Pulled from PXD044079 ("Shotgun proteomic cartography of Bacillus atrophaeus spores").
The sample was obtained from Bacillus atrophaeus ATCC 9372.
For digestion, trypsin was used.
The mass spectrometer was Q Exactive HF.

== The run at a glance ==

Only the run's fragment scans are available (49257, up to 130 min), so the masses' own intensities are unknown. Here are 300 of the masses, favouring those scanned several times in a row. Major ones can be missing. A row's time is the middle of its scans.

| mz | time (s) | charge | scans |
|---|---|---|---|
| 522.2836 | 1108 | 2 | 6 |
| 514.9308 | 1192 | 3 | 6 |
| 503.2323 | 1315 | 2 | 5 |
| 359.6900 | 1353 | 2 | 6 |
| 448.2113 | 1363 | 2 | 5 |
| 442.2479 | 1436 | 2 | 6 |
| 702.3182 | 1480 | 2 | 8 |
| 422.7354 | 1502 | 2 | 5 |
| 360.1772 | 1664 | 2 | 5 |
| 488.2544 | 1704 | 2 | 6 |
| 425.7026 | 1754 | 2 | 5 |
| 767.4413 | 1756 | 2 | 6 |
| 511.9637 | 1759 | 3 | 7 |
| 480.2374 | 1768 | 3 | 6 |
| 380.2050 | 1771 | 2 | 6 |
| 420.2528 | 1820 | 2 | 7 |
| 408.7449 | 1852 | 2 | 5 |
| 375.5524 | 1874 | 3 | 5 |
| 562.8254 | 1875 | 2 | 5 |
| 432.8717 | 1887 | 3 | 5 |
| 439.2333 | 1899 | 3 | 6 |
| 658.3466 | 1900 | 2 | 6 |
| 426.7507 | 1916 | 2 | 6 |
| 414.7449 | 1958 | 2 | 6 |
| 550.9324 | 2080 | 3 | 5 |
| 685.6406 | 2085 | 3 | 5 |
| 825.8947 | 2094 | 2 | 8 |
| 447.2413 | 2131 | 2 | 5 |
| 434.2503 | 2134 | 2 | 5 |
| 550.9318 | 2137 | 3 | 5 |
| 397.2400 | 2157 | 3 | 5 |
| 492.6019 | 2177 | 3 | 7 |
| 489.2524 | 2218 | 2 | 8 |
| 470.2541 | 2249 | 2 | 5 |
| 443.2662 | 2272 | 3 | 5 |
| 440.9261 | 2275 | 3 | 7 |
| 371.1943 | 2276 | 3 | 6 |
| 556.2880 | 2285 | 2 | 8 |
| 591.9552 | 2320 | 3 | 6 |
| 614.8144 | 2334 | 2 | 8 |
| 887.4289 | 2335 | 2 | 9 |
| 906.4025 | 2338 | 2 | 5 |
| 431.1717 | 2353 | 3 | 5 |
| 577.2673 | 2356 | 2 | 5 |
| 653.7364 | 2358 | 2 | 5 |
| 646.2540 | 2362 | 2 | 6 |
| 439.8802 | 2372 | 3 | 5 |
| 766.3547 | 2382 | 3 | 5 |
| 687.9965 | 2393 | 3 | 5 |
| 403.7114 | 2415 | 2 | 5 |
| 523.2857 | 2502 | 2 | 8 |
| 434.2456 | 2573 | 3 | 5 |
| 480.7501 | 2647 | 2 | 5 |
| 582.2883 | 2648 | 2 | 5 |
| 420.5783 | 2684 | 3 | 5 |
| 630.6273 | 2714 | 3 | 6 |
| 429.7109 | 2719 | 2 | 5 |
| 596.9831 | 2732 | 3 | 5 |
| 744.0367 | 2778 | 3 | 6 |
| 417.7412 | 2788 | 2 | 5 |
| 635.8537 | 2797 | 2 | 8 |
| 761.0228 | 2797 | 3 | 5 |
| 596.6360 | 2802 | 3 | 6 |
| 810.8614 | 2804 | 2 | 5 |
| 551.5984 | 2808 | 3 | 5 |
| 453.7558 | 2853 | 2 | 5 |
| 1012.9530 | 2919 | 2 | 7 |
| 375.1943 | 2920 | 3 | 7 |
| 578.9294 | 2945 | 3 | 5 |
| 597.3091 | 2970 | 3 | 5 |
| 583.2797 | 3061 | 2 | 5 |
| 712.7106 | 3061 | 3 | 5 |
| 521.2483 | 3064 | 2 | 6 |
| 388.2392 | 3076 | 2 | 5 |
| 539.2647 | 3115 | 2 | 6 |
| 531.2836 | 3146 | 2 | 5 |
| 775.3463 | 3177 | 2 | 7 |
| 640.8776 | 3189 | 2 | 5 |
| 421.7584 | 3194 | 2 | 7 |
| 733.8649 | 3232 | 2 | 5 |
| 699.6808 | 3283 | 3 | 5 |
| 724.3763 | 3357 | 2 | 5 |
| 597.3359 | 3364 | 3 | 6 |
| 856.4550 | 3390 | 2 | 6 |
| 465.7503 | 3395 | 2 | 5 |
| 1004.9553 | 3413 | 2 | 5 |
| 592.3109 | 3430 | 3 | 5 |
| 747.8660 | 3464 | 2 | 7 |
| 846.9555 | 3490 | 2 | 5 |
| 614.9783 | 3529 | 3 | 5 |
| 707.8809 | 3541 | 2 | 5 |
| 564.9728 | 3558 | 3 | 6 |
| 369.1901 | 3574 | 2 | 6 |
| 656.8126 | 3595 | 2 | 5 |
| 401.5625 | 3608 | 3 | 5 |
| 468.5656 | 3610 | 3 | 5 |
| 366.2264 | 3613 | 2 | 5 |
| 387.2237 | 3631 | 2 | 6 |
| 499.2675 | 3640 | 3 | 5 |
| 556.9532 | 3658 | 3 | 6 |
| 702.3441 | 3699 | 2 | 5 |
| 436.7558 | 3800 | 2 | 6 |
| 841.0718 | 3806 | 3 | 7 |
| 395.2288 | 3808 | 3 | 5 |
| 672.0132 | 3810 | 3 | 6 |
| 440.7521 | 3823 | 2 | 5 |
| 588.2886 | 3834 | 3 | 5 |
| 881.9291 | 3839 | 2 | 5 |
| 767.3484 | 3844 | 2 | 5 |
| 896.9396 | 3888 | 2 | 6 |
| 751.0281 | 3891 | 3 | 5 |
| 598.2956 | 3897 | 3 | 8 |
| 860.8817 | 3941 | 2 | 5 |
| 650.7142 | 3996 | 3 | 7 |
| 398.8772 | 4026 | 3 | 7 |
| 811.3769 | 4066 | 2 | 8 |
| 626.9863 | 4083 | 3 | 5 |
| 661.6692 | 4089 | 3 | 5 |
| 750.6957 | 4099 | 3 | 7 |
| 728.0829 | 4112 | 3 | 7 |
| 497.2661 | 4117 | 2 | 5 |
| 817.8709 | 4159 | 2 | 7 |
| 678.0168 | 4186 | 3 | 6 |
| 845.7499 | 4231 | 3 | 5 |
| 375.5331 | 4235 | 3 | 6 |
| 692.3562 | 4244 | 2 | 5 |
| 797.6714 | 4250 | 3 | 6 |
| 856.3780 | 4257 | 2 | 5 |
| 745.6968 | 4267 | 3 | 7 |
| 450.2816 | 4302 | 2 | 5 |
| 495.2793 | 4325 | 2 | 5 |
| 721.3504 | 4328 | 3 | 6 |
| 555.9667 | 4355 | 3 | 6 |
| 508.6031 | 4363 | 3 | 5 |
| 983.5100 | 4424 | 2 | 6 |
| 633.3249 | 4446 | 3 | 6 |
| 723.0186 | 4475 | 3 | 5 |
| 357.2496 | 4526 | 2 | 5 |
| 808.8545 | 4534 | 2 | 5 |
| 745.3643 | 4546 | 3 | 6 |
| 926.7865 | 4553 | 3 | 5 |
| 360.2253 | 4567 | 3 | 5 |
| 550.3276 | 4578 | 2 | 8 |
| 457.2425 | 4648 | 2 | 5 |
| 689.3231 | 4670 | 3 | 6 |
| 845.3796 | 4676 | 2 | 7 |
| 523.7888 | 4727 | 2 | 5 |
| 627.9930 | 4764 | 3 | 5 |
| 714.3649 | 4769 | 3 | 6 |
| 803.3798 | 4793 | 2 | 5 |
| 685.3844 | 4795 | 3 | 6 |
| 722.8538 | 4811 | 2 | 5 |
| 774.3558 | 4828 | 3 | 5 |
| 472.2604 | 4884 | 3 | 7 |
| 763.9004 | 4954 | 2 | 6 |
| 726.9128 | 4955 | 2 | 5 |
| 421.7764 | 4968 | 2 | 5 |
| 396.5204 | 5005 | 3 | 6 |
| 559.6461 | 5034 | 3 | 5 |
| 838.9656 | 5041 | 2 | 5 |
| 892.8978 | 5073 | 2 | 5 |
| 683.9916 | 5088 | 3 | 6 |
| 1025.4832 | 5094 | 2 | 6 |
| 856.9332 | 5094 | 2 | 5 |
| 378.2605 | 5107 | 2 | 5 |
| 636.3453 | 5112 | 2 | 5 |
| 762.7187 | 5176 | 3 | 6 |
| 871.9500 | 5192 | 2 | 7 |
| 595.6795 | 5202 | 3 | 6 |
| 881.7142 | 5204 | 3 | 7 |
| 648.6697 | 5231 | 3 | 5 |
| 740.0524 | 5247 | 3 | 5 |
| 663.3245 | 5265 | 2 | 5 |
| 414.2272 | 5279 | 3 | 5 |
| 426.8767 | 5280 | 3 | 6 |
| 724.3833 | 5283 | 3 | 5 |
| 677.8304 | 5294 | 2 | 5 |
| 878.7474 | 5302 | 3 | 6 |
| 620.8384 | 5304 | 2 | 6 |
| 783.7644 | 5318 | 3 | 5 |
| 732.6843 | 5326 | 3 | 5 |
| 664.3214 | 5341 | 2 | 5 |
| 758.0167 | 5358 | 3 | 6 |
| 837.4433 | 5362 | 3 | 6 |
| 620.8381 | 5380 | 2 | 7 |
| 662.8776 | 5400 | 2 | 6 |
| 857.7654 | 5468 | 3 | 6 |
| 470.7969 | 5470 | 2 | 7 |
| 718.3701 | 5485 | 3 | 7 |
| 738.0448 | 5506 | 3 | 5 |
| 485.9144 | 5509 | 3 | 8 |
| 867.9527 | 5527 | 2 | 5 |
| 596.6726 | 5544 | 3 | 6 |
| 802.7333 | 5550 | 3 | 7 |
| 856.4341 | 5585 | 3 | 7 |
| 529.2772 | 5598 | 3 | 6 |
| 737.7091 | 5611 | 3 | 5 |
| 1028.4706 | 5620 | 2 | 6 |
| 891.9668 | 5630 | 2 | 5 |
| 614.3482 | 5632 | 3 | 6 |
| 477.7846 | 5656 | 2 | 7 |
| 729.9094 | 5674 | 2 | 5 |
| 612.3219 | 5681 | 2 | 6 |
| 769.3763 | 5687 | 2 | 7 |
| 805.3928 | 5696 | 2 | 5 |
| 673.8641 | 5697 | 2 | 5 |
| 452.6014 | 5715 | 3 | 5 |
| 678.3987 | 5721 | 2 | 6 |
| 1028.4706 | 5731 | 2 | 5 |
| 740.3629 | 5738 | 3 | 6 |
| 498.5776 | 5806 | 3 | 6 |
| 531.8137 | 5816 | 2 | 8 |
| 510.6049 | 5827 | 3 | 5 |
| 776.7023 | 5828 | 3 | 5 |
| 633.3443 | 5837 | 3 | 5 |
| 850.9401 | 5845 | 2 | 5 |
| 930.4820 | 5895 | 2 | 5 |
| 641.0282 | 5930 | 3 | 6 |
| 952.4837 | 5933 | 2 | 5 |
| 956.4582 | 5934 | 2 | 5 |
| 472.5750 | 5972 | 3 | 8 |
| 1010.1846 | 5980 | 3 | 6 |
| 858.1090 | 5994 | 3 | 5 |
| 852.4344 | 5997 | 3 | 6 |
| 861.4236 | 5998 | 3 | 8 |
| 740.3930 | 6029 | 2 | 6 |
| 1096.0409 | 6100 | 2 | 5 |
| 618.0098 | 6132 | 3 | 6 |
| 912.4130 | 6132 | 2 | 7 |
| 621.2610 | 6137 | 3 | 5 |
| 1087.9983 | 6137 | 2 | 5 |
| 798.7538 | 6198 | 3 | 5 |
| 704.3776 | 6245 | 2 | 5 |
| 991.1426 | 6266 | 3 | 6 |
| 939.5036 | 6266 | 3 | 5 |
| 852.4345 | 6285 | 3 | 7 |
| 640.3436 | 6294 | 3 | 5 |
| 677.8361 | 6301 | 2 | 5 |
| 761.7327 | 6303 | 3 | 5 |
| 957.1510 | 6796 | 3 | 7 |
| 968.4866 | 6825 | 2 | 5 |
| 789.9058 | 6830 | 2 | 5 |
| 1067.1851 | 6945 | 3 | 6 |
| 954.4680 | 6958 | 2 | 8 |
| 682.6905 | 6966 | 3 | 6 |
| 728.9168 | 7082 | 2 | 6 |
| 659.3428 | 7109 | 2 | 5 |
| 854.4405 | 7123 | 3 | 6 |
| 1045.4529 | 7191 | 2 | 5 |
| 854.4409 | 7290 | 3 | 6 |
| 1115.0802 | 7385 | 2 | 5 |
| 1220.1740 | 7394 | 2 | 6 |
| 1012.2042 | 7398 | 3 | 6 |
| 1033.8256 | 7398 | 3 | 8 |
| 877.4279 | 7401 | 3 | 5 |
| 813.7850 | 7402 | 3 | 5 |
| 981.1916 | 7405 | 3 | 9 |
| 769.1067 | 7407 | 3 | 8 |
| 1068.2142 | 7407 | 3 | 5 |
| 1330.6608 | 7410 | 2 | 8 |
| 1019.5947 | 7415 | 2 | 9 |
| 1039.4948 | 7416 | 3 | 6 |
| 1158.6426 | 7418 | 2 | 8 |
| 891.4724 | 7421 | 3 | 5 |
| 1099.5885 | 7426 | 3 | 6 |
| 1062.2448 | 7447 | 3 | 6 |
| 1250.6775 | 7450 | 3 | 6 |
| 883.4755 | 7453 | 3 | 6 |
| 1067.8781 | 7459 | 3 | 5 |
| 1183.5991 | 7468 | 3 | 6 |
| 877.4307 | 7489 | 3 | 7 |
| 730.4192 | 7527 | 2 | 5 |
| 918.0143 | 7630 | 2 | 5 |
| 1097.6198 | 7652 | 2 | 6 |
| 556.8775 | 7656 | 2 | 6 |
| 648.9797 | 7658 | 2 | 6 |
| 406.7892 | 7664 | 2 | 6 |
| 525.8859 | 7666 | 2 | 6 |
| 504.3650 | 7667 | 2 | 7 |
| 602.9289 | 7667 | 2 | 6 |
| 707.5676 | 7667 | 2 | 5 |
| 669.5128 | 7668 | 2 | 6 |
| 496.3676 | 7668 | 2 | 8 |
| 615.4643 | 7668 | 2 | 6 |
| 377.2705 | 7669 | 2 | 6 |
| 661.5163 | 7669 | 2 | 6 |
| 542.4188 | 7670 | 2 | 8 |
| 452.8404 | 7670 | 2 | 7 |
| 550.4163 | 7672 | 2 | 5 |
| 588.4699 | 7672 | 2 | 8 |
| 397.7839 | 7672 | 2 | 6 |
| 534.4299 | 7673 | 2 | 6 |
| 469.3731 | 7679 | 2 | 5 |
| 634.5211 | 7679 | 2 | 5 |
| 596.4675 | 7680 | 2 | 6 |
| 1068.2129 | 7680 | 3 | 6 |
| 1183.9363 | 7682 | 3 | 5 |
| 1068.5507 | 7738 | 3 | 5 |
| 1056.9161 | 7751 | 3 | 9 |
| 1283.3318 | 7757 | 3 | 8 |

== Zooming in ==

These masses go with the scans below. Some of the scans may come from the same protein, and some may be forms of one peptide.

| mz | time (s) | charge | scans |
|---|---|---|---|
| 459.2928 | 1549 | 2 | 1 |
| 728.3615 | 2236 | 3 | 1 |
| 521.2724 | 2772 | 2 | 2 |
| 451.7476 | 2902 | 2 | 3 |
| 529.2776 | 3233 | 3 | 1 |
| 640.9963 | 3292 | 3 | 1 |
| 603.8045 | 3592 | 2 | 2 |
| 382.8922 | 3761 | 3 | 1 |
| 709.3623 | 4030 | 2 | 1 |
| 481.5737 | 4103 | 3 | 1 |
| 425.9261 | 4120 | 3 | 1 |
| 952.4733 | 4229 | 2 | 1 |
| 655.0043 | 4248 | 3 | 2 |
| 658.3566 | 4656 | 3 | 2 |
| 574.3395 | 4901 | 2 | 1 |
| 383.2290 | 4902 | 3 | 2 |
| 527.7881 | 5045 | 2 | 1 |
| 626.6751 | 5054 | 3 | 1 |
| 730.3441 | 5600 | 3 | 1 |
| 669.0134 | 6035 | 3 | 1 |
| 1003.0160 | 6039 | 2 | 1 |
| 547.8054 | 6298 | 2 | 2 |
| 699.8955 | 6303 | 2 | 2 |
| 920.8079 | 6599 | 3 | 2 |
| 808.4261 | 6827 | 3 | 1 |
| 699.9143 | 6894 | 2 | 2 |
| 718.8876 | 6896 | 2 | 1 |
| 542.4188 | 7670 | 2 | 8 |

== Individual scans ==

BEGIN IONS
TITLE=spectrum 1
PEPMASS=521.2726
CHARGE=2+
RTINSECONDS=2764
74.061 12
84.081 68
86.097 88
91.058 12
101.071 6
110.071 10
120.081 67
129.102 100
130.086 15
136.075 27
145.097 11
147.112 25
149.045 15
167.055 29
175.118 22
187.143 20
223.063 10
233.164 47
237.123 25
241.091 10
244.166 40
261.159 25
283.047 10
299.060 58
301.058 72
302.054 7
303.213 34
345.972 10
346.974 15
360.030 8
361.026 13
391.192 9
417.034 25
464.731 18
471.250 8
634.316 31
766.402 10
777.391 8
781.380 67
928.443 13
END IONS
Labelled peaks: 175.118 -> y_1+ +R, 303.213 -> y_2+ +K, 634.316 -> y_5+ +SED, 781.380 -> y_6+ +F, 391.192 -> y_6++, 928.443 -> y_7+ +F, 464.731 -> y_7++, 261.159 -> b_2+ +IF, 233.164 -> a_2+, 84.081 -> immonium K-NH3, 86.097 -> immonium L/I, 120.081 -> immonium F
Interpretation: IFFSEDKR
Conf.: 99%
Protein: Serine protein kinase (BATR1942_02085, A0ABM5LUF4)

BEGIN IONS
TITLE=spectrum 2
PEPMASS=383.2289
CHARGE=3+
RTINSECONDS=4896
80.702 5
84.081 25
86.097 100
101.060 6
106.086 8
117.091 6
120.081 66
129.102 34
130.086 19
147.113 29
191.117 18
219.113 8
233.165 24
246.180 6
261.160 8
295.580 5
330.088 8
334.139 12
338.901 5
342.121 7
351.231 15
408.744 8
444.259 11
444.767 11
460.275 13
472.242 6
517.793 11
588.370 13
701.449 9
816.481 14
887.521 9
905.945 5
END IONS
Labelled peaks: 147.113 -> y_1+ +K, 246.180 -> y_2+ +V, 460.275 -> y_4+ +DV, 588.370 -> y_5+ +K, 701.449 -> y_6+ +L, 351.231 -> y_6++, 816.481 -> y_7+ +D, 408.744 -> y_7++, 887.521 -> y_8+ +A, 444.259 -> y_8++, 517.793 -> y_9++ +F, 261.160 -> b_2+ +LF, 129.102 -> y_1-H2O+, 130.086 -> y_1-NH3+, 233.165 -> a_2+, 191.117 -> internal FA-CO, 219.113 -> internal FA, 334.139 -> internal FAD, 472.242 -> internal DLKD, 84.081 -> immonium K-NH3, 86.097 -> immonium L/I, 120.081 -> immonium F
Interpretation: LFADLKDVVK
Conf.: 99%
Protein: Serine protein kinase (BATR1942_02085, A0ABM5LUF4)

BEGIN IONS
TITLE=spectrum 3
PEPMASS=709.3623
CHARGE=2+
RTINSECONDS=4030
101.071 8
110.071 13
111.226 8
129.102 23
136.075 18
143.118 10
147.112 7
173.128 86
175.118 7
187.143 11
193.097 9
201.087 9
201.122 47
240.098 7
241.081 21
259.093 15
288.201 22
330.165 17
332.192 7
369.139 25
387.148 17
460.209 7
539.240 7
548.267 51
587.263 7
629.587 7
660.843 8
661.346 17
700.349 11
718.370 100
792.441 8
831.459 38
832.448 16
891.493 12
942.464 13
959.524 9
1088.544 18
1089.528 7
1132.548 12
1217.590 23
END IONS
Labelled peaks: 147.112 -> y_1+ +K, 332.192 -> y_3+ +NA, 548.267 -> y_5+ +SE, 661.346 -> y_6+ +I, 718.370 -> y_7+ +G, 831.459 -> y_8+ +I, 959.524 -> y_9+ +Q, 1088.544 -> y_10+ +E, 1217.590 -> y_11+ +E, 201.122 -> b_2+ +SI, 330.165 -> b_3+ +E, 587.263 -> b_5+ +EQ, 700.349 -> b_6+ +I, 129.102 -> y_1-H2O+, 173.128 -> a_2+, 241.081 -> internal EE-H2O, 259.093 -> internal EE, 369.139 -> internal EEQ-H2O, 387.148 -> internal EEQ, 101.071 -> immonium Q
Interpretation: SIEEQIGISENAK
Conf.: 99%
Protein: Serine protein kinase (BATR1942_02085, A0ABM5LUF4)

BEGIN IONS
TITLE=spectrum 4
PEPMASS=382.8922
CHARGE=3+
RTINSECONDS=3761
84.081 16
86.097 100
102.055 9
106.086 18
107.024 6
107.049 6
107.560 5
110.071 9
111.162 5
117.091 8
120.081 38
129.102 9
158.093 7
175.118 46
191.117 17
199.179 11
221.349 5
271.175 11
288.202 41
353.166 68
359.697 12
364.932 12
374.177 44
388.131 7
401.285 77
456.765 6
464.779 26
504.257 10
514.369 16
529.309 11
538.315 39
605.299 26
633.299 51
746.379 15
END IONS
Labelled peaks: 175.118 -> y_1+ +R, 288.202 -> y_2+ +I, 401.285 -> y_3+ +L, 514.369 -> y_4+ +I, 464.779 -> y_7++ +REE, 538.315 -> y_8++ +F, 504.257 -> b_4+, 633.299 -> b_5+ +E, 746.379 -> b_6+ +I, 158.093 -> y_1-NH3+, 271.175 -> y_2-NH3+, 529.309 -> y_8-H2O++, 191.117 -> a_2+, 605.299 -> a_5+, 86.097 -> immonium L/I, 102.055 -> immonium E, 120.081 -> immonium F
Interpretation: AFREEILIR
Conf.: 99%
Protein: Serine protein kinase (BATR1942_02085, A0ABM5LUF4)

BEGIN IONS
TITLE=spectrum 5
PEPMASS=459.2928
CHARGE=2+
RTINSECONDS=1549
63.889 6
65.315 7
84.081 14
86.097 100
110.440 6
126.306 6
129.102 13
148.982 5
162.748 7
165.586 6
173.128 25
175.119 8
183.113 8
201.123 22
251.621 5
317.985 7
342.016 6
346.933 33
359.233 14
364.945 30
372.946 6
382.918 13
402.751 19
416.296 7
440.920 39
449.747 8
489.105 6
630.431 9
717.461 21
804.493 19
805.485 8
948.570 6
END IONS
Labelled peaks: 416.296 -> y_3+ +IRK, 630.431 -> y_5+ +TI, 717.461 -> y_6+ +S, 359.233 -> y_6++, 804.493 -> y_7+ +S, 402.751 -> y_7++, 201.123 -> b_2+ +IS, 129.102 -> y_1-H2O+, 183.113 -> b_2-H2O+, 173.128 -> a_2+, 84.081 -> immonium K-NH3, 86.097 -> immonium L/I
Interpretation: ISSTIIRK
Conf.: 99%
Protein: Serine protein kinase (BATR1942_02085, A0ABM5LUF4)

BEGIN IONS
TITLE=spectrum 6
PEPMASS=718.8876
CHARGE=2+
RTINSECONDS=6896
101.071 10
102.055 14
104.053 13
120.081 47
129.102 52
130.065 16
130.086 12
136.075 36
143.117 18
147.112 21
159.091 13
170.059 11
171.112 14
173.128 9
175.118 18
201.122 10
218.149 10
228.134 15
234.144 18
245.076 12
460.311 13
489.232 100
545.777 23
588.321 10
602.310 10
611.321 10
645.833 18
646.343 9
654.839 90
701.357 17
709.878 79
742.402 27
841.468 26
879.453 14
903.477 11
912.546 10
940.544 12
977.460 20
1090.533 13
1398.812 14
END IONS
Labelled peaks: 147.112 -> y_1+ +K, 234.144 -> y_2+ +S, 460.311 -> y_4+ +IL, 171.112 -> b_2+ +AV, 977.460 -> b_10+, 1090.533 -> b_11+ +I, 129.102 -> y_1-H2O+, 130.086 -> y_1-NH3+, 143.117 -> a_2+, 709.878 -> prec-H2O++, 228.134 -> internal AGV
Interpretation: AVLELAGVADILSK with a calcium ion in place of two protons (+37.947 Da) (unlocalised)
Conf.: 40%
Protein: Small ribosomal subunit protein uS5 (rpsE, A0ABM5M3T8), if the peptide is right

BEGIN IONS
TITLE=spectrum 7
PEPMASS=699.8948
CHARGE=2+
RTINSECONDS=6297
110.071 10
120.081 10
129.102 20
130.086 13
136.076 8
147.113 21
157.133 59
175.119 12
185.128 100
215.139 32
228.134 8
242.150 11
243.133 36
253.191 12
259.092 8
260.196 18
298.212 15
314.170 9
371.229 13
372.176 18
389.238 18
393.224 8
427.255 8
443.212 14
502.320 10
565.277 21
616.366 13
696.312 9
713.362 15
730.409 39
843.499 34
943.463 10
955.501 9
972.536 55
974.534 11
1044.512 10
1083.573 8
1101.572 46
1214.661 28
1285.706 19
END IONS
Labelled peaks: 147.113 -> y_1+ +K, 260.196 -> y_2+ +L, 389.238 -> y_3+ +E, 502.320 -> y_4+ +I, 616.366 -> y_5+ +N, 730.409 -> y_6+ +N, 843.499 -> y_7+ +L, 972.536 -> y_8+ +E, 1101.572 -> y_9+ +E, 1214.661 -> y_10+ +L, 1285.706 -> y_11+ +A, 185.128 -> b_2+ +IA, 298.212 -> b_3+ +L, 427.255 -> b_4+ +E, 129.102 -> y_1-H2O+, 130.086 -> y_1-NH3+, 371.229 -> y_3-H2O+, 955.501 -> y_8-NH3+, 1083.573 -> y_9-H2O+, 157.133 -> a_2+, 215.139 -> internal LE-CO, 228.134 -> internal LN, 243.133 -> internal LE, 259.092 -> internal EE, 314.170 -> internal ALE, 372.176 -> internal LEE, 443.212 -> internal ALEE
Interpretation: IALEELNNIELK
Conf.: 99%
Protein: NADPH-FMN oxidoreductase (Nitroreductase) (BATR1942_20640, A0ABM5M4F0)

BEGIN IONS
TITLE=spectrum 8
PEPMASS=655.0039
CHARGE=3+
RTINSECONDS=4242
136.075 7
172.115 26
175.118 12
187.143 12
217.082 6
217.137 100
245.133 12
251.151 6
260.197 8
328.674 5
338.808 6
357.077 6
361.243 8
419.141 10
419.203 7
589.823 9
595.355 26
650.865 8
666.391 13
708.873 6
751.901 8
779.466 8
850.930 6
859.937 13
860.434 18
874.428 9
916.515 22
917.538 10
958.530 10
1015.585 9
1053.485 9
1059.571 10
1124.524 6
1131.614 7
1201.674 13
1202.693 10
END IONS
Labelled peaks: 260.197 -> y_2+ +LK, 361.243 -> y_3+ +T, 595.355 -> y_5+ +PH, 666.391 -> y_6+ +A, 779.466 -> y_7+ +I, 1015.585 -> y_9+ +VH, 1201.674 -> y_11+ +AD, 650.865 -> y_12++ +V, 751.901 -> y_14++ +SD, 859.937 -> y_16++ +SE, 245.133 -> b_2+ +MI, 850.930 -> y_16-H2O++, 217.137 -> a_2+, 217.082 -> internal SE, 251.151 -> internal HI, 419.141 -> internal SESD, 860.434 -> y_16++ isotope
Interpretation: MISESDVADVHIAPHTLK
Conf.: 99%
Protein: Serine protein kinase (BATR1942_02085, A0ABM5LUF4)

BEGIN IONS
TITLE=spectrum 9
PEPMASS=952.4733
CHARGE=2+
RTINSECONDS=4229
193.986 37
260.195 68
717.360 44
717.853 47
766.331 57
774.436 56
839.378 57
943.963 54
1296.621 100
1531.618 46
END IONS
Labelled peaks: 260.195 -> y_2+ +LK, 774.436 -> y_7+, 1296.621 -> y_12+, 717.360 -> y_13++ +H, 839.378 -> y_15++ +DE, 766.331 -> b_14++, 943.963 -> prec-NH3++
Interpretation: LIDEHGYNSTSANELLK
Conf.: 90%
Protein: Serine protein kinase (BATR1942_02085, A0ABM5LUF4)

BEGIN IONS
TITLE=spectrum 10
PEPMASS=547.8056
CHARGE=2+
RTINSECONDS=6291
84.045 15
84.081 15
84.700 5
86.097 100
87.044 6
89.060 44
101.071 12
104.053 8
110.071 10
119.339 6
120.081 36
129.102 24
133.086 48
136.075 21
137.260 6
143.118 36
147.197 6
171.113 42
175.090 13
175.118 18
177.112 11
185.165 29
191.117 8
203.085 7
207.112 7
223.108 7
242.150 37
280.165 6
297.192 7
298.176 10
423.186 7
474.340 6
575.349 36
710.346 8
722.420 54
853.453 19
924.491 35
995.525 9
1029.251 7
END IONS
Labelled peaks: 175.118 -> y_1+ +R, 575.349 -> y_5+, 722.420 -> y_6+ +F, 853.453 -> y_7+ +M, 924.491 -> y_8+ +A, 995.525 -> y_9+ +A, 171.113 -> b_2+ +VA, 242.150 -> b_3+ +A, 143.118 -> a_2+, 175.090 -> internal AM-CO, 203.085 -> internal AM, 86.097 -> immonium L/I, 104.053 -> immonium M, 120.081 -> immonium F
Interpretation: VAAMFSILSR
Conf.: 99%
Protein: Serine protein kinase (BATR1942_02085, A0ABM5LUF4)

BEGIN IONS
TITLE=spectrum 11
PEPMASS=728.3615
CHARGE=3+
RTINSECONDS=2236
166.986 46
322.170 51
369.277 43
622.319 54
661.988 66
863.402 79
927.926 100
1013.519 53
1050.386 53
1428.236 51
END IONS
Labelled peaks: 863.402 -> y_15++, 927.926 -> y_16++ +E
Interpretation: SLKEGLDQHPSISSEDRER
Conf.: 60%
Protein: Serine protein kinase (BATR1942_02085, A0ABM5LUF4), if the peptide is right

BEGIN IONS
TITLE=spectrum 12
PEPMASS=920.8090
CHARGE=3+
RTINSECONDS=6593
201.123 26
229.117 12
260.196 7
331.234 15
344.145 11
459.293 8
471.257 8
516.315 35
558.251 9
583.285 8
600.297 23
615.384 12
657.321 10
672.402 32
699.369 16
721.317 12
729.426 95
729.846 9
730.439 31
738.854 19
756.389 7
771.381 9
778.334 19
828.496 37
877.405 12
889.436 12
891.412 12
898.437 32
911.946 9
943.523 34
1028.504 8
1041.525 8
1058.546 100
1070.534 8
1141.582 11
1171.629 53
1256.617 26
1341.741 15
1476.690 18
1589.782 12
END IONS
Labelled peaks: 260.196 -> y_2+ +IK, 331.234 -> y_3+ +A, 459.293 -> y_4+ +Q, 516.315 -> y_5+ +G, 615.384 -> y_6+ +V, 672.402 -> y_7+ +G, 729.426 -> y_8+ +G, 828.496 -> y_9+ +V, 943.523 -> y_10+ +D, 1058.546 -> y_11+ +D, 1171.629 -> y_12+ +I, 1341.741 -> y_14+ +GL, 229.117 -> b_2+ +DI, 600.297 -> b_6+, 699.369 -> b_7+ +V, 756.389 -> b_8+ +G, 1070.534 -> b_11+ +KDA, 1141.582 -> b_12+ +A, 1256.617 -> b_13+ +D, 1476.690 -> b_15+ +YG, 738.854 -> b_15++, 1589.782 -> b_16+ +L, 1041.525 -> y_11-NH3+, 729.846 -> b_15-H2O++, 201.123 -> a_2+, 344.145 -> internal IDD
Interpretation: DIGTNVVGKDAADYGLIDDVGGVGQAIK
Conf.: 99%
Protein: TepA (BATR1942_06200, A0ABM5LWH2)

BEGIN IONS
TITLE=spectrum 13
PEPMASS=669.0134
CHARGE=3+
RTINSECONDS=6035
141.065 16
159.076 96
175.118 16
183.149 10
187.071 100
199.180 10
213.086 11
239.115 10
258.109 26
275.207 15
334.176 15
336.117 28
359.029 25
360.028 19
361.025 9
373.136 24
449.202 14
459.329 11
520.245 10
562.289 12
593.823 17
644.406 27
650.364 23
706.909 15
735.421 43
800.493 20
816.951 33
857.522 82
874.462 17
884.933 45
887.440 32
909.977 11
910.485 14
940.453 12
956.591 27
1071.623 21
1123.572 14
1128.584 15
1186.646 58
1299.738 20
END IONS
Labelled peaks: 275.207 -> y_2+ +KK, 459.329 -> y_4+ +AI, 644.406 -> y_6+ +GQ, 800.493 -> y_8+ +GV, 857.522 -> y_9+ +G, 956.591 -> y_10+ +V, 1071.623 -> y_11+ +D, 1186.646 -> y_12+ +D, 593.823 -> y_12++, 1299.738 -> y_13+ +I, 650.364 -> y_13++, 706.909 -> y_14++ +L, 735.421 -> y_15++ +G, 816.951 -> y_16++ +Y, 874.462 -> y_17++ +D, 909.977 -> y_18++ +A, 187.071 -> b_2+ +DA, 258.109 -> b_3+ +A, 373.136 -> b_4+ +D, 159.076 -> a_2+, 334.176 -> internal YGL, 336.117 -> internal DYG, 449.202 -> internal DYGL, 910.485 -> y_18++ isotope
Interpretation: DAADYGLIDDVGGVGQAIKK
Conf.: 99%
Protein: TepA (BATR1942_06200, A0ABM5LWH2)

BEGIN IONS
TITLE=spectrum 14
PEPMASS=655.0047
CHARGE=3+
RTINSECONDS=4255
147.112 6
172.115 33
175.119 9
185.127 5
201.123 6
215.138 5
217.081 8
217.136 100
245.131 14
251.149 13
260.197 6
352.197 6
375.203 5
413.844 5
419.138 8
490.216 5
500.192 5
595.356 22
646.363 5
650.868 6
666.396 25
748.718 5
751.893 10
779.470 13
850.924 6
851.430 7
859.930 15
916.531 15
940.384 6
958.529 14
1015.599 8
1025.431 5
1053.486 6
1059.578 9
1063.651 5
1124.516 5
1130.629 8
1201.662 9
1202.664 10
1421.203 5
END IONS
Same precursor as scan 8 and at about the same time. Recurring here: that scan's y_5+, y_6+, y_7+, y_9+, y_11+, y_12++, y_14++ and y_16++.
Labelled peaks: 147.112 -> y_1+ +K, 260.197 -> y_2+ +L, 595.356 -> y_5+ +PHT, 666.396 -> y_6+ +A, 779.470 -> y_7+ +I, 916.531 -> y_8+ +H, 1015.599 -> y_9+ +V, 1130.629 -> y_10+ +D, 1201.662 -> y_11+ +A, 650.868 -> y_12++ +V, 751.893 -> y_14++ +SD, 859.930 -> y_16++ +SE, 245.131 -> b_2+ +MI, 850.924 -> y_16-H2O++, 851.430 -> y_16-NH3++, 217.136 -> a_2+, 185.127 -> internal IA, 201.123 -> internal IS, 215.138 -> internal TL, 217.081 -> internal SE, 251.149 -> internal HI, 352.197 -> internal HTL, 419.138 -> internal SESD, 1202.664 -> y_11+ isotope
Interpretation: MISESDVADVHIAPHTLK
Conf.: 99%
Protein: Serine protein kinase (BATR1942_02085, A0ABM5LUF4)

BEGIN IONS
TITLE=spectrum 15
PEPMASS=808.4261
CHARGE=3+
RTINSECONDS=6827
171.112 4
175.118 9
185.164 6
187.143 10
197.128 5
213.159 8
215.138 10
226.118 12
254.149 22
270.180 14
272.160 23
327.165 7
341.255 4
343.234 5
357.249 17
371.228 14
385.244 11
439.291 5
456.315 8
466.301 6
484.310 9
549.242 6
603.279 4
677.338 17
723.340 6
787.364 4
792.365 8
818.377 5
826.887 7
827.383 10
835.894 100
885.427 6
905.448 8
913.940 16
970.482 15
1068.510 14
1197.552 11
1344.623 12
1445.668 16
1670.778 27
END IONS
Labelled peaks: 175.118 -> y_1+ +R, 549.242 -> y_4+ +MQD, 677.338 -> y_5+ +K, 792.365 -> y_6+ +D, 905.448 -> y_7+ +L, 1068.510 -> y_8+ +Y, 1197.552 -> y_9+ +E, 1344.623 -> y_10+ +F, 1445.668 -> y_11+ +T, 723.340 -> y_11++, 787.364 -> y_12++ +Q, 1670.778 -> y_13+ +P, 835.894 -> y_13++, 885.427 -> y_14++ +V, 913.940 -> y_15++ +G, 970.482 -> y_16++ +I, 215.138 -> b_2+ +LT, 272.160 -> b_3+ +G, 385.244 -> b_4+ +L, 484.310 -> b_5+ +V, 826.887 -> y_13-H2O++, 827.383 -> y_13-NH3++, 197.128 -> b_2-H2O+, 254.149 -> b_3-H2O+, 466.301 -> b_5-H2O+, 187.143 -> a_2+, 357.249 -> a_4+, 456.315 -> a_5+, 171.112 -> internal GL, 185.164 -> internal LV-CO, 213.159 -> internal LV, 226.118 -> internal PQ, 270.180 -> internal GLV, 327.165 -> internal PQT, 371.228 -> internal TGLV, 603.279 -> internal PQTFE
Interpretation: LTGLVIGVPQTFEYLDKMQDR
Conf.: 99%
Protein: TepA (BATR1942_06200, A0ABM5LWH2)

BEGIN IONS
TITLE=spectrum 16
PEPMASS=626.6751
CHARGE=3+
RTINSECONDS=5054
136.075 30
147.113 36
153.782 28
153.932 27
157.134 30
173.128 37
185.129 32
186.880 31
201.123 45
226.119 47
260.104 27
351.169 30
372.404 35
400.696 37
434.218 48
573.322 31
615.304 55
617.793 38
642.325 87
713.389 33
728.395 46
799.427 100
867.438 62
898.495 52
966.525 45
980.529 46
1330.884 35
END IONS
Labelled peaks: 147.113 -> y_1+ +K, 615.304 -> y_5+, 728.395 -> y_6+ +I, 799.427 -> y_7+ +A, 898.495 -> y_8+ +V, 642.325 -> b_5+, 867.438 -> b_7+ +PQ, 434.218 -> b_7++, 980.529 -> b_8+ +I, 157.134 -> internal AI-CO, 185.129 -> internal AI, 226.119 -> internal PQ, 136.075 -> immonium Y
Interpretation: YEHVIPQIVAIEQNPK
Conf.: 90%
Protein: TepA (BATR1942_06200, A0ABM5LWH2)

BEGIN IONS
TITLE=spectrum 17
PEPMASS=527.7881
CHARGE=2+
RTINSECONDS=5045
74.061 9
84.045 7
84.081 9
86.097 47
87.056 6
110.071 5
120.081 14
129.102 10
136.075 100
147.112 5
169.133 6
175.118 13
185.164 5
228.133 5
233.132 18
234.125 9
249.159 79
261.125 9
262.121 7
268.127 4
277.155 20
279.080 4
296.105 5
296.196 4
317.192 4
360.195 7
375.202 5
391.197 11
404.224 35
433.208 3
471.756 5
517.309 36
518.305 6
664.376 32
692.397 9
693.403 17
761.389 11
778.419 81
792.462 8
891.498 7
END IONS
Labelled peaks: 175.118 -> y_1+ +R, 317.192 -> y_3+ +AA, 404.224 -> y_4+ +S, 517.309 -> y_5+ +I, 664.376 -> y_6+ +F, 778.419 -> y_7+ +N, 891.498 -> y_8+ +L, 277.155 -> b_2+ +YL, 391.197 -> b_3+ +N, 761.389 -> y_7-NH3+, 249.159 -> a_2+, 228.133 -> internal LN, 375.202 -> internal LNF, 86.097 -> immonium L/I, 87.056 -> immonium N, 120.081 -> immonium F, 136.075 -> immonium Y
Interpretation: YLNFISAAR
Conf.: 99%
Protein: Serine protein kinase (BATR1942_02085, A0ABM5LUF4)

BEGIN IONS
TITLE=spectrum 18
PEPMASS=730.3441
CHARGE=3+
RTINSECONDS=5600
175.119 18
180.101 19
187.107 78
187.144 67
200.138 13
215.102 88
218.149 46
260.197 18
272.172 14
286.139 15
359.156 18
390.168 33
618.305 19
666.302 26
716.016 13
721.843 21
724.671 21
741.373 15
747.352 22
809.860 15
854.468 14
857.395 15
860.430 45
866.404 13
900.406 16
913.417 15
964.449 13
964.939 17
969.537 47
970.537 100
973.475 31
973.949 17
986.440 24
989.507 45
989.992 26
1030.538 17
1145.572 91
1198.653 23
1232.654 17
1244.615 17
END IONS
Labelled peaks: none
Interpretation: not identified

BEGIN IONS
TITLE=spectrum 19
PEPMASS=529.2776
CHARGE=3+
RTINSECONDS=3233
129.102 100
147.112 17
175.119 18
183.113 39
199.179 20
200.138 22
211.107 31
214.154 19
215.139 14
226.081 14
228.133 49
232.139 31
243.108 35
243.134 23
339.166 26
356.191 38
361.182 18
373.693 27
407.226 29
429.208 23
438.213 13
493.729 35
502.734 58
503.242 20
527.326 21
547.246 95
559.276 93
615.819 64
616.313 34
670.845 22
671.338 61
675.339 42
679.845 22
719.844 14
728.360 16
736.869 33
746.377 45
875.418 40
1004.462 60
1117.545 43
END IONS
Labelled peaks: 175.119 -> y_1+ +R, 232.139 -> y_2+ +G, 361.182 -> y_3+ +E, 547.246 -> y_5+ +GE, 675.339 -> y_6+ +K, 746.377 -> y_7+ +A, 373.693 -> y_7++, 875.418 -> y_8+ +E, 438.213 -> y_8++, 1004.462 -> y_9+ +E, 502.734 -> y_9++, 1117.545 -> y_10+ +I, 559.276 -> y_10++, 615.819 -> y_11++ +L, 679.845 -> y_12++ +Q, 736.869 -> y_13++ +N, 228.133 -> b_2+ +LN, 356.191 -> b_3+ +Q, 728.360 -> y_7-H2O+, 429.208 -> y_8-H2O++, 493.729 -> y_9-H2O++, 670.845 -> y_12-H2O++, 671.338 -> y_12-NH3++, 211.107 -> b_2-NH3+, 339.166 -> b_3-NH3+, 200.138 -> a_2+, 215.139 -> internal IE-CO, 243.108 -> internal NQ, 243.134 -> internal IE
Interpretation: LNQLIEEAKGEEGR
Conf.: 99%
Protein: TepA (BATR1942_06200, A0ABM5LWH2)

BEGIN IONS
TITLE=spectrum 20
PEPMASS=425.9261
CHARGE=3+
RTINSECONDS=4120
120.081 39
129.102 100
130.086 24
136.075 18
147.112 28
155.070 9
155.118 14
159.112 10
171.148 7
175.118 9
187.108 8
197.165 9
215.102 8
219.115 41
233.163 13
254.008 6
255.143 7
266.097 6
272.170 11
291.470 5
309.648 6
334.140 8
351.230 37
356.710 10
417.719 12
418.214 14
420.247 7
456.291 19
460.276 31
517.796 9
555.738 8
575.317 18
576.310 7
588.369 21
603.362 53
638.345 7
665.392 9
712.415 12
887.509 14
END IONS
Against scan 2, the neutral mass is about 128.09 Da heavier. Recurring here: that scan's y_1+, y_4+, y_5+, y_6++, y_8+ and y_9++.
Labelled peaks: 147.112 -> y_1+ +K, 460.276 -> y_4+ +DVV, 588.369 -> y_5+ +K, 351.230 -> y_6++ +L, 887.509 -> y_8+ +AD, 517.796 -> y_9++ +F, 575.317 -> b_5+, 129.102 -> y_1-H2O+, 130.086 -> y_1-NH3+, 420.247 -> prec-NH3+++, 334.140 -> internal FAD, 120.081 -> immonium F
Interpretation: KLFADLKDVVK
Conf.: 99%
Protein: Serine protein kinase (BATR1942_02085, A0ABM5LUF4)

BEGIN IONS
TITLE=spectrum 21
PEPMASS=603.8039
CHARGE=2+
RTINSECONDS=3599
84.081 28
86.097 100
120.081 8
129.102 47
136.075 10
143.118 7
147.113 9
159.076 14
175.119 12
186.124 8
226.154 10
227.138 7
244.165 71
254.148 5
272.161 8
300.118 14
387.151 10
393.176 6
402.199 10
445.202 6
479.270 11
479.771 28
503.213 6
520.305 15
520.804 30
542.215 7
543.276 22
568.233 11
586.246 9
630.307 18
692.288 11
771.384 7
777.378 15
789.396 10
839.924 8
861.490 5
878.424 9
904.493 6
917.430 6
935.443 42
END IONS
Labelled peaks: 147.113 -> y_1+ +K, 244.165 -> y_2+ +P, 543.276 -> y_5+ +PSD, 630.307 -> y_6+ +S, 777.378 -> y_7+ +F, 878.424 -> y_8+ +T, 935.443 -> y_9+ +G, 159.076 -> b_2+ +TG, 272.161 -> b_3+ +I, 129.102 -> y_1-H2O+, 226.154 -> y_2-H2O+, 227.138 -> y_2-NH3+, 917.430 -> y_9-H2O+, 254.148 -> b_3-H2O+, 300.118 -> internal PSD, 387.151 -> internal SPSD, 393.176 -> internal GTFS, 84.081 -> immonium K-NH3, 86.097 -> immonium L/I, 120.081 -> immonium F
Interpretation: TGIGTFSPSDPK
Conf.: 99%
Protein: Serine protein kinase (BATR1942_02085, A0ABM5LUF4)

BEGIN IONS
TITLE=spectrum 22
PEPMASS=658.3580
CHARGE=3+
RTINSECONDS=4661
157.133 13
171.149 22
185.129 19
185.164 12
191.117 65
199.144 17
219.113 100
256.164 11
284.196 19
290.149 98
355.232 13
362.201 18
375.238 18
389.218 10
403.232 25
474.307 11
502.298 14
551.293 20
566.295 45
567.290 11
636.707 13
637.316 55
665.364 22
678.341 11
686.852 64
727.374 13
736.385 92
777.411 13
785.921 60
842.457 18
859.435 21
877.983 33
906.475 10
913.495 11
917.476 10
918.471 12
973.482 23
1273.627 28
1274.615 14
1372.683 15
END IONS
Labelled peaks: 362.201 -> y_4+, 566.295 -> y_6+ +GF, 665.364 -> y_7+ +V, 859.435 -> y_9+ +GH, 973.482 -> y_10+ +N, 551.293 -> y_11++ +K, 1273.627 -> y_13+ +GD, 637.316 -> y_13++, 1372.683 -> y_14+ +V, 686.852 -> y_14++, 736.385 -> y_15++ +V, 785.921 -> y_16++ +V, 842.457 -> y_17++ +L, 877.983 -> y_18++ +A, 913.495 -> y_19++ +A, 219.113 -> b_2+ +FA, 290.149 -> b_3+ +A, 403.232 -> b_4+ +L, 502.298 -> b_5+ +V, 678.341 -> y_14-NH3++, 727.374 -> y_15-H2O++, 777.411 -> y_16-NH3++, 191.117 -> a_2+, 375.238 -> a_4+, 474.307 -> a_5+, 157.133 -> internal AL-CO, 171.149 -> internal VV-CO, 185.129 -> internal AL, 199.144 -> internal VV, 256.164 -> internal AAL, 284.196 -> internal ALV, 355.232 -> internal AALV
Interpretation: FAALVVVGDKNGHVGFGTGK
Conf.: 99%
Protein: Small ribosomal subunit protein uS5 (rpsE, A0ABM5M3T8)

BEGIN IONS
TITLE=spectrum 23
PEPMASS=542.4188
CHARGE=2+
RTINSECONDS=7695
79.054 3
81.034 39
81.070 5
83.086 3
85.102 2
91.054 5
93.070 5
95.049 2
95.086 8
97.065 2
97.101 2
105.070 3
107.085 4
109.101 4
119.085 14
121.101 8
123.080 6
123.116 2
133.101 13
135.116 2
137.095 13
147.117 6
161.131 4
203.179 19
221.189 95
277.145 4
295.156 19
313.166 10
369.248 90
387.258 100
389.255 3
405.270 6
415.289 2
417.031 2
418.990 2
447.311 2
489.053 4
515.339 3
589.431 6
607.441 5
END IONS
Labelled peaks: none
Interpretation: unidentified

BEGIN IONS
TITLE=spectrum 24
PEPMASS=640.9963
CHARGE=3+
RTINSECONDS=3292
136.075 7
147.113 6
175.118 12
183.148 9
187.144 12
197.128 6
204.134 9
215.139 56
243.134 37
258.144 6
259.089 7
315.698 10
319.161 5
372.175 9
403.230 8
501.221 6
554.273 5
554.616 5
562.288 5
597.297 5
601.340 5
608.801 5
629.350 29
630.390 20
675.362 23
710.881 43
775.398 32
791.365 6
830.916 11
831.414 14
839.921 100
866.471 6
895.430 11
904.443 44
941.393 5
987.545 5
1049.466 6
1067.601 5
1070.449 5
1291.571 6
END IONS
Labelled peaks: 175.118 -> y_1+ +R, 403.230 -> y_3+ +VE, 630.390 -> y_5+ +VK, 315.698 -> y_5++, 987.545 -> y_8+ +IED, 629.350 -> y_11++ +GGR, 710.881 -> y_12++ +Y, 775.398 -> y_13++ +E, 839.921 -> y_14++ +E, 904.443 -> y_15++ +E, 243.134 -> b_2+ +LE, 372.175 -> b_3+ +E, 501.221 -> b_4+ +E, 1291.571 -> b_11+, 830.916 -> y_14-H2O++, 831.414 -> y_14-NH3++, 895.430 -> y_15-H2O++, 215.139 -> a_2+, 136.075 -> immonium Y
Interpretation: LEEEYGGRIEDVKVER
Conf.: 99%
Protein: Serine protein kinase (BATR1942_02085, A0ABM5LUF4)

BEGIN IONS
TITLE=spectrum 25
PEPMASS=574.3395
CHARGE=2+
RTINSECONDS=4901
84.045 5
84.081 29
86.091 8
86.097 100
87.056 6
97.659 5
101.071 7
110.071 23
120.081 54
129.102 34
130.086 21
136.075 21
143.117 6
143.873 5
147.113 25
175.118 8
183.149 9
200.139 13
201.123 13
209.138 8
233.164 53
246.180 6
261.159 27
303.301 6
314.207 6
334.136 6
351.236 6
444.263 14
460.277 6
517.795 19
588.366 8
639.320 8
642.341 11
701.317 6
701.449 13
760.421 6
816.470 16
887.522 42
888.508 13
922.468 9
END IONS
The same neutral mass as scan 2, at another charge and at about the same time. Recurring here: that scan's y_4+, y_5+, y_6+, y_6++, y_7+, y_8+, y_8++ and y_9++.
Labelled peaks: 147.113 -> y_1+ +K, 246.180 -> y_2+ +V, 460.277 -> y_4+ +DV, 588.366 -> y_5+ +K, 701.449 -> y_6+ +L, 351.236 -> y_6++, 816.470 -> y_7+ +D, 887.522 -> y_8+ +A, 444.263 -> y_8++, 517.795 -> y_9++ +F, 261.159 -> b_2+ +LF, 129.102 -> y_1-H2O+, 130.086 -> y_1-NH3+, 233.164 -> a_2+, 334.136 -> internal FAD, 84.081 -> immonium K-NH3, 86.097 -> immonium L/I, 120.081 -> immonium F
Interpretation: LFADLKDVVK
Conf.: 99%
Protein: Serine protein kinase (BATR1942_02085, A0ABM5LUF4)

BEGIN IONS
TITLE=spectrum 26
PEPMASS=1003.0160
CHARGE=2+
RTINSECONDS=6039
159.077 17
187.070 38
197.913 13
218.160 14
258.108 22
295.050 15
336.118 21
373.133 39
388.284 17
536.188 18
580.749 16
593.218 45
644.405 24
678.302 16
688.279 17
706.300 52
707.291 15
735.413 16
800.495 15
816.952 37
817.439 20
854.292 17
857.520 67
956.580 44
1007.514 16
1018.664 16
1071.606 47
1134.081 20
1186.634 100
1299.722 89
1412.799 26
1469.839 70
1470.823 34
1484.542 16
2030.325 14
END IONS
The same neutral mass as scan 13, at another charge and at about the same time. Recurring here: scan 13's y_8+, y_9+, y_10+, y_11+, y_12+, y_13+, y_15++ and y_16++.
Labelled peaks: 388.284 -> y_3+ +IKK, 644.405 -> y_6+ +GQA, 800.495 -> y_8+ +GV, 857.520 -> y_9+ +G, 956.580 -> y_10+ +V, 1071.606 -> y_11+ +D, 1186.634 -> y_12+ +D, 1299.722 -> y_13+ +I, 1412.799 -> y_14+ +L, 1469.839 -> y_15+ +G, 735.413 -> y_15++, 816.952 -> y_16++ +Y, 187.070 -> b_2+ +DA, 258.108 -> b_3+ +A, 373.133 -> b_4+ +D, 536.188 -> b_5+ +Y, 593.218 -> b_6+ +G, 706.300 -> b_7+ +L, 688.279 -> b_7-H2O+, 159.077 -> a_2+, 678.302 -> a_7+, 336.118 -> internal DYG
Interpretation: DAADYGLIDDVGGVGQAIKK
Conf.: 99%
Protein: TepA (BATR1942_06200, A0ABM5LWH2)

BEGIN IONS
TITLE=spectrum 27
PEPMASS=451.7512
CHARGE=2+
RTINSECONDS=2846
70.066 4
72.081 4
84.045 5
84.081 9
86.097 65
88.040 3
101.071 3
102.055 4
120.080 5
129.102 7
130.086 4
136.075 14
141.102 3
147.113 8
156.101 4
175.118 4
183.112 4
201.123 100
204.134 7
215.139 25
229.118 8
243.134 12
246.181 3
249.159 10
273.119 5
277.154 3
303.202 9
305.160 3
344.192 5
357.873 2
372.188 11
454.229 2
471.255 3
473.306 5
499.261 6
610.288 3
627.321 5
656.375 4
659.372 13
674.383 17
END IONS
Labelled peaks: 147.113 -> y_1+ +K, 204.134 -> y_2+ +G, 303.202 -> y_3+ +V, 674.383 -> y_7+, 229.118 -> b_2+ +DI, 129.102 -> y_1-H2O+, 130.086 -> y_1-NH3+, 656.375 -> y_7-H2O+, 88.040 -> a_1+, 201.123 -> a_2+, 273.119 -> internal GTN, 372.188 -> internal GTNV, 72.081 -> immonium V, 84.081 -> immonium K-NH3, 86.097 -> immonium L/I
Interpretation: DIGTNVVGK
Conf.: 95%
Protein: TepA (BATR1942_06200, A0ABM5LWH2)

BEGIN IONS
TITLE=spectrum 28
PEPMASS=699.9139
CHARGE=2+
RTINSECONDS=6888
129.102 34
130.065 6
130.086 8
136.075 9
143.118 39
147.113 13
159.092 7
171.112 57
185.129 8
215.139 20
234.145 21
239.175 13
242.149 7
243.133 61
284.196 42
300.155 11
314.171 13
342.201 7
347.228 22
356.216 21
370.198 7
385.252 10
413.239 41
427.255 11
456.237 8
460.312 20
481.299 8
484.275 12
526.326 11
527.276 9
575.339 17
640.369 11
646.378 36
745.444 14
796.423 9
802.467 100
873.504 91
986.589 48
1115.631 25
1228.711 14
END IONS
Labelled peaks: 147.113 -> y_1+ +K, 234.145 -> y_2+ +S, 347.228 -> y_3+ +L, 460.312 -> y_4+ +I, 575.339 -> y_5+ +D, 646.378 -> y_6+ +A, 745.444 -> y_7+ +V, 802.467 -> y_8+ +G, 873.504 -> y_9+ +A, 986.589 -> y_10+ +L, 1115.631 -> y_11+ +E, 1228.711 -> y_12+ +L, 171.112 -> b_2+ +AV, 284.196 -> b_3+ +L, 413.239 -> b_4+ +E, 526.326 -> b_5+ +L, 129.102 -> y_1-H2O+, 130.086 -> y_1-NH3+, 143.118 -> a_2+, 185.129 -> internal LA, 215.139 -> internal LE-CO, 242.149 -> internal LAG, 243.133 -> internal LE, 300.155 -> internal ADI, 314.171 -> internal ELA, 342.201 -> internal VLE, 356.216 -> internal LEL, 427.255 -> internal LELA
Interpretation: AVLELAGVADILSK
Conf.: 99%
Protein: Small ribosomal subunit protein uS5 (rpsE, A0ABM5M3T8)

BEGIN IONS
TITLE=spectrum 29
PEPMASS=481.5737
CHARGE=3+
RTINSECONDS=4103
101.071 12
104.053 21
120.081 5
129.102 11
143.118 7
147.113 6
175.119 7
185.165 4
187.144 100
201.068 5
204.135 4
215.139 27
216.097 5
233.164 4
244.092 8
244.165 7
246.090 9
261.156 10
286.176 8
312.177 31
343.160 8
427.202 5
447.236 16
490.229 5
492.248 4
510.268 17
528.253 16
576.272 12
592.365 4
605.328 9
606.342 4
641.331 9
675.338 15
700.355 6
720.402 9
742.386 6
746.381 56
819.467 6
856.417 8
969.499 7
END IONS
Labelled peaks: 175.119 -> y_1+ +R, 312.177 -> y_2+ +H, 427.202 -> y_3+ +D, 528.253 -> y_4+ +T, 641.331 -> y_5+ +L, 742.386 -> y_6+ +T, 856.417 -> y_7+ +N, 969.499 -> y_8+ +L, 246.090 -> b_2+ +MN, 343.160 -> internal NEV, 104.053 -> immonium M
Interpretation: MNEVLNTLTDHR
Conf.: 99%
Protein: NADPH-FMN oxidoreductase (Nitroreductase) (BATR1942_20640, A0ABM5M4F0)

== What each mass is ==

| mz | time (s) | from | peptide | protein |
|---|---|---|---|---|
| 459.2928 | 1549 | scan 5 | ISSTIIRK | Serine protein kinase (A0ABM5LUF4) |
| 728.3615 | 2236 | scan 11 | SLKEGLDQHPSISSEDRER (uncertain) | Serine protein kinase (A0ABM5LUF4), if the peptide is right |
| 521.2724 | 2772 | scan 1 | IFFSEDKR | Serine protein kinase (A0ABM5LUF4) |
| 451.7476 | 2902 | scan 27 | DIGTNVVGK | TepA (A0ABM5LWH2) |
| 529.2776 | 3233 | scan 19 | LNQLIEEAKGEEGR | TepA (A0ABM5LWH2) |
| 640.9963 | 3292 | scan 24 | LEEEYGGRIEDVKVER | Serine protein kinase (A0ABM5LUF4) |
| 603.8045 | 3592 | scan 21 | TGIGTFSPSDPK | Serine protein kinase (A0ABM5LUF4) |
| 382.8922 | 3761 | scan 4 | AFREEILIR | Serine protein kinase (A0ABM5LUF4) |
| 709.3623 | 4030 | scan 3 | SIEEQIGISENAK | Serine protein kinase (A0ABM5LUF4) |
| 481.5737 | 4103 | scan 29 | MNEVLNTLTDHR | NADPH-FMN oxidoreductase (Nitroreductase) (A0ABM5M4F0) |
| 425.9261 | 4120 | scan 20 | KLFADLKDVVK | Serine protein kinase (A0ABM5LUF4) |
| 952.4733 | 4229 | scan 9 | LIDEHGYNSTSANELLK | Serine protein kinase (A0ABM5LUF4) |
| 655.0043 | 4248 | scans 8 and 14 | MISESDVADVHIAPHTLK | Serine protein kinase (A0ABM5LUF4) |
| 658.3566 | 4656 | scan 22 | FAALVVVGDKNGHVGFGTGK | rpsE |
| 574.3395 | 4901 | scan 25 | LFADLKDVVK | Serine protein kinase (A0ABM5LUF4) |
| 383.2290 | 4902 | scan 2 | LFADLKDVVK | Serine protein kinase (A0ABM5LUF4) |
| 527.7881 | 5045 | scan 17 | YLNFISAAR | Serine protein kinase (A0ABM5LUF4) |
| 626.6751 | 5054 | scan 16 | YEHVIPQIVAIEQNPK | TepA (A0ABM5LWH2) |
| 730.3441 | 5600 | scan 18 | no label | - |
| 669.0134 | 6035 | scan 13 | DAADYGLIDDVGGVGQAIKK | TepA (A0ABM5LWH2) |
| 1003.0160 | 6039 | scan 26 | DAADYGLIDDVGGVGQAIKK | TepA (A0ABM5LWH2) |
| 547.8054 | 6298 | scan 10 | VAAMFSILSR | Serine protein kinase (A0ABM5LUF4) |
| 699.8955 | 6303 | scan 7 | IALEELNNIELK | NADPH-FMN oxidoreductase (Nitroreductase) (A0ABM5M4F0) |
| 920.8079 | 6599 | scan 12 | DIGTNVVGKDAADYGLIDDVGGVGQAIK | TepA (A0ABM5LWH2) |
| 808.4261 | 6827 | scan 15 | LTGLVIGVPQTFEYLDKMQDR | TepA (A0ABM5LWH2) |
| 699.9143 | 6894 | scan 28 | AVLELAGVADILSK | rpsE |
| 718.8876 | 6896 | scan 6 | AVLELAGVADILSK and a calcium ion in place of two protons (+37.947 Da), position not fixed by the fragments (only a guess) | rpsE, if the peptide is right |
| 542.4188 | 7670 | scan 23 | no label | - |

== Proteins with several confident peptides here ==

- Scans 1, 2, 3, 4, 5, 8, 9, 10, 14, 17, 20, 21, 24 and 25: 12 peptides of Serine protein kinase (BATR1942_02085, A0ABM5LUF4). These scans cover residues 174-209, 336-363, 418-425, 457-465, 526-538, 540-548, 574-584 and 607-623 of its 631 residues. Scan 11 may belong here too.
- Scans 7 and 29: 2 peptides of NADPH-FMN oxidoreductase (Nitroreductase) (BATR1942_20640, A0ABM5M4F0). These scans cover residues 1-12 and 88-99 of its 248 residues.
- Scans 12, 13, 15, 16, 19, 26 and 27: 6 peptides of TepA (BATR1942_06200, A0ABM5LWH2). These scans cover residues 67-82, 151-171 and 200-242 of its 245 residues.
- Scans 22 and 28: 2 peptides of Small ribosomal subunit protein uS5 (rpsE, A0ABM5M3T8). These scans cover residues 33-52 and 113-126 of its 166 residues. Scan 6 may belong here too.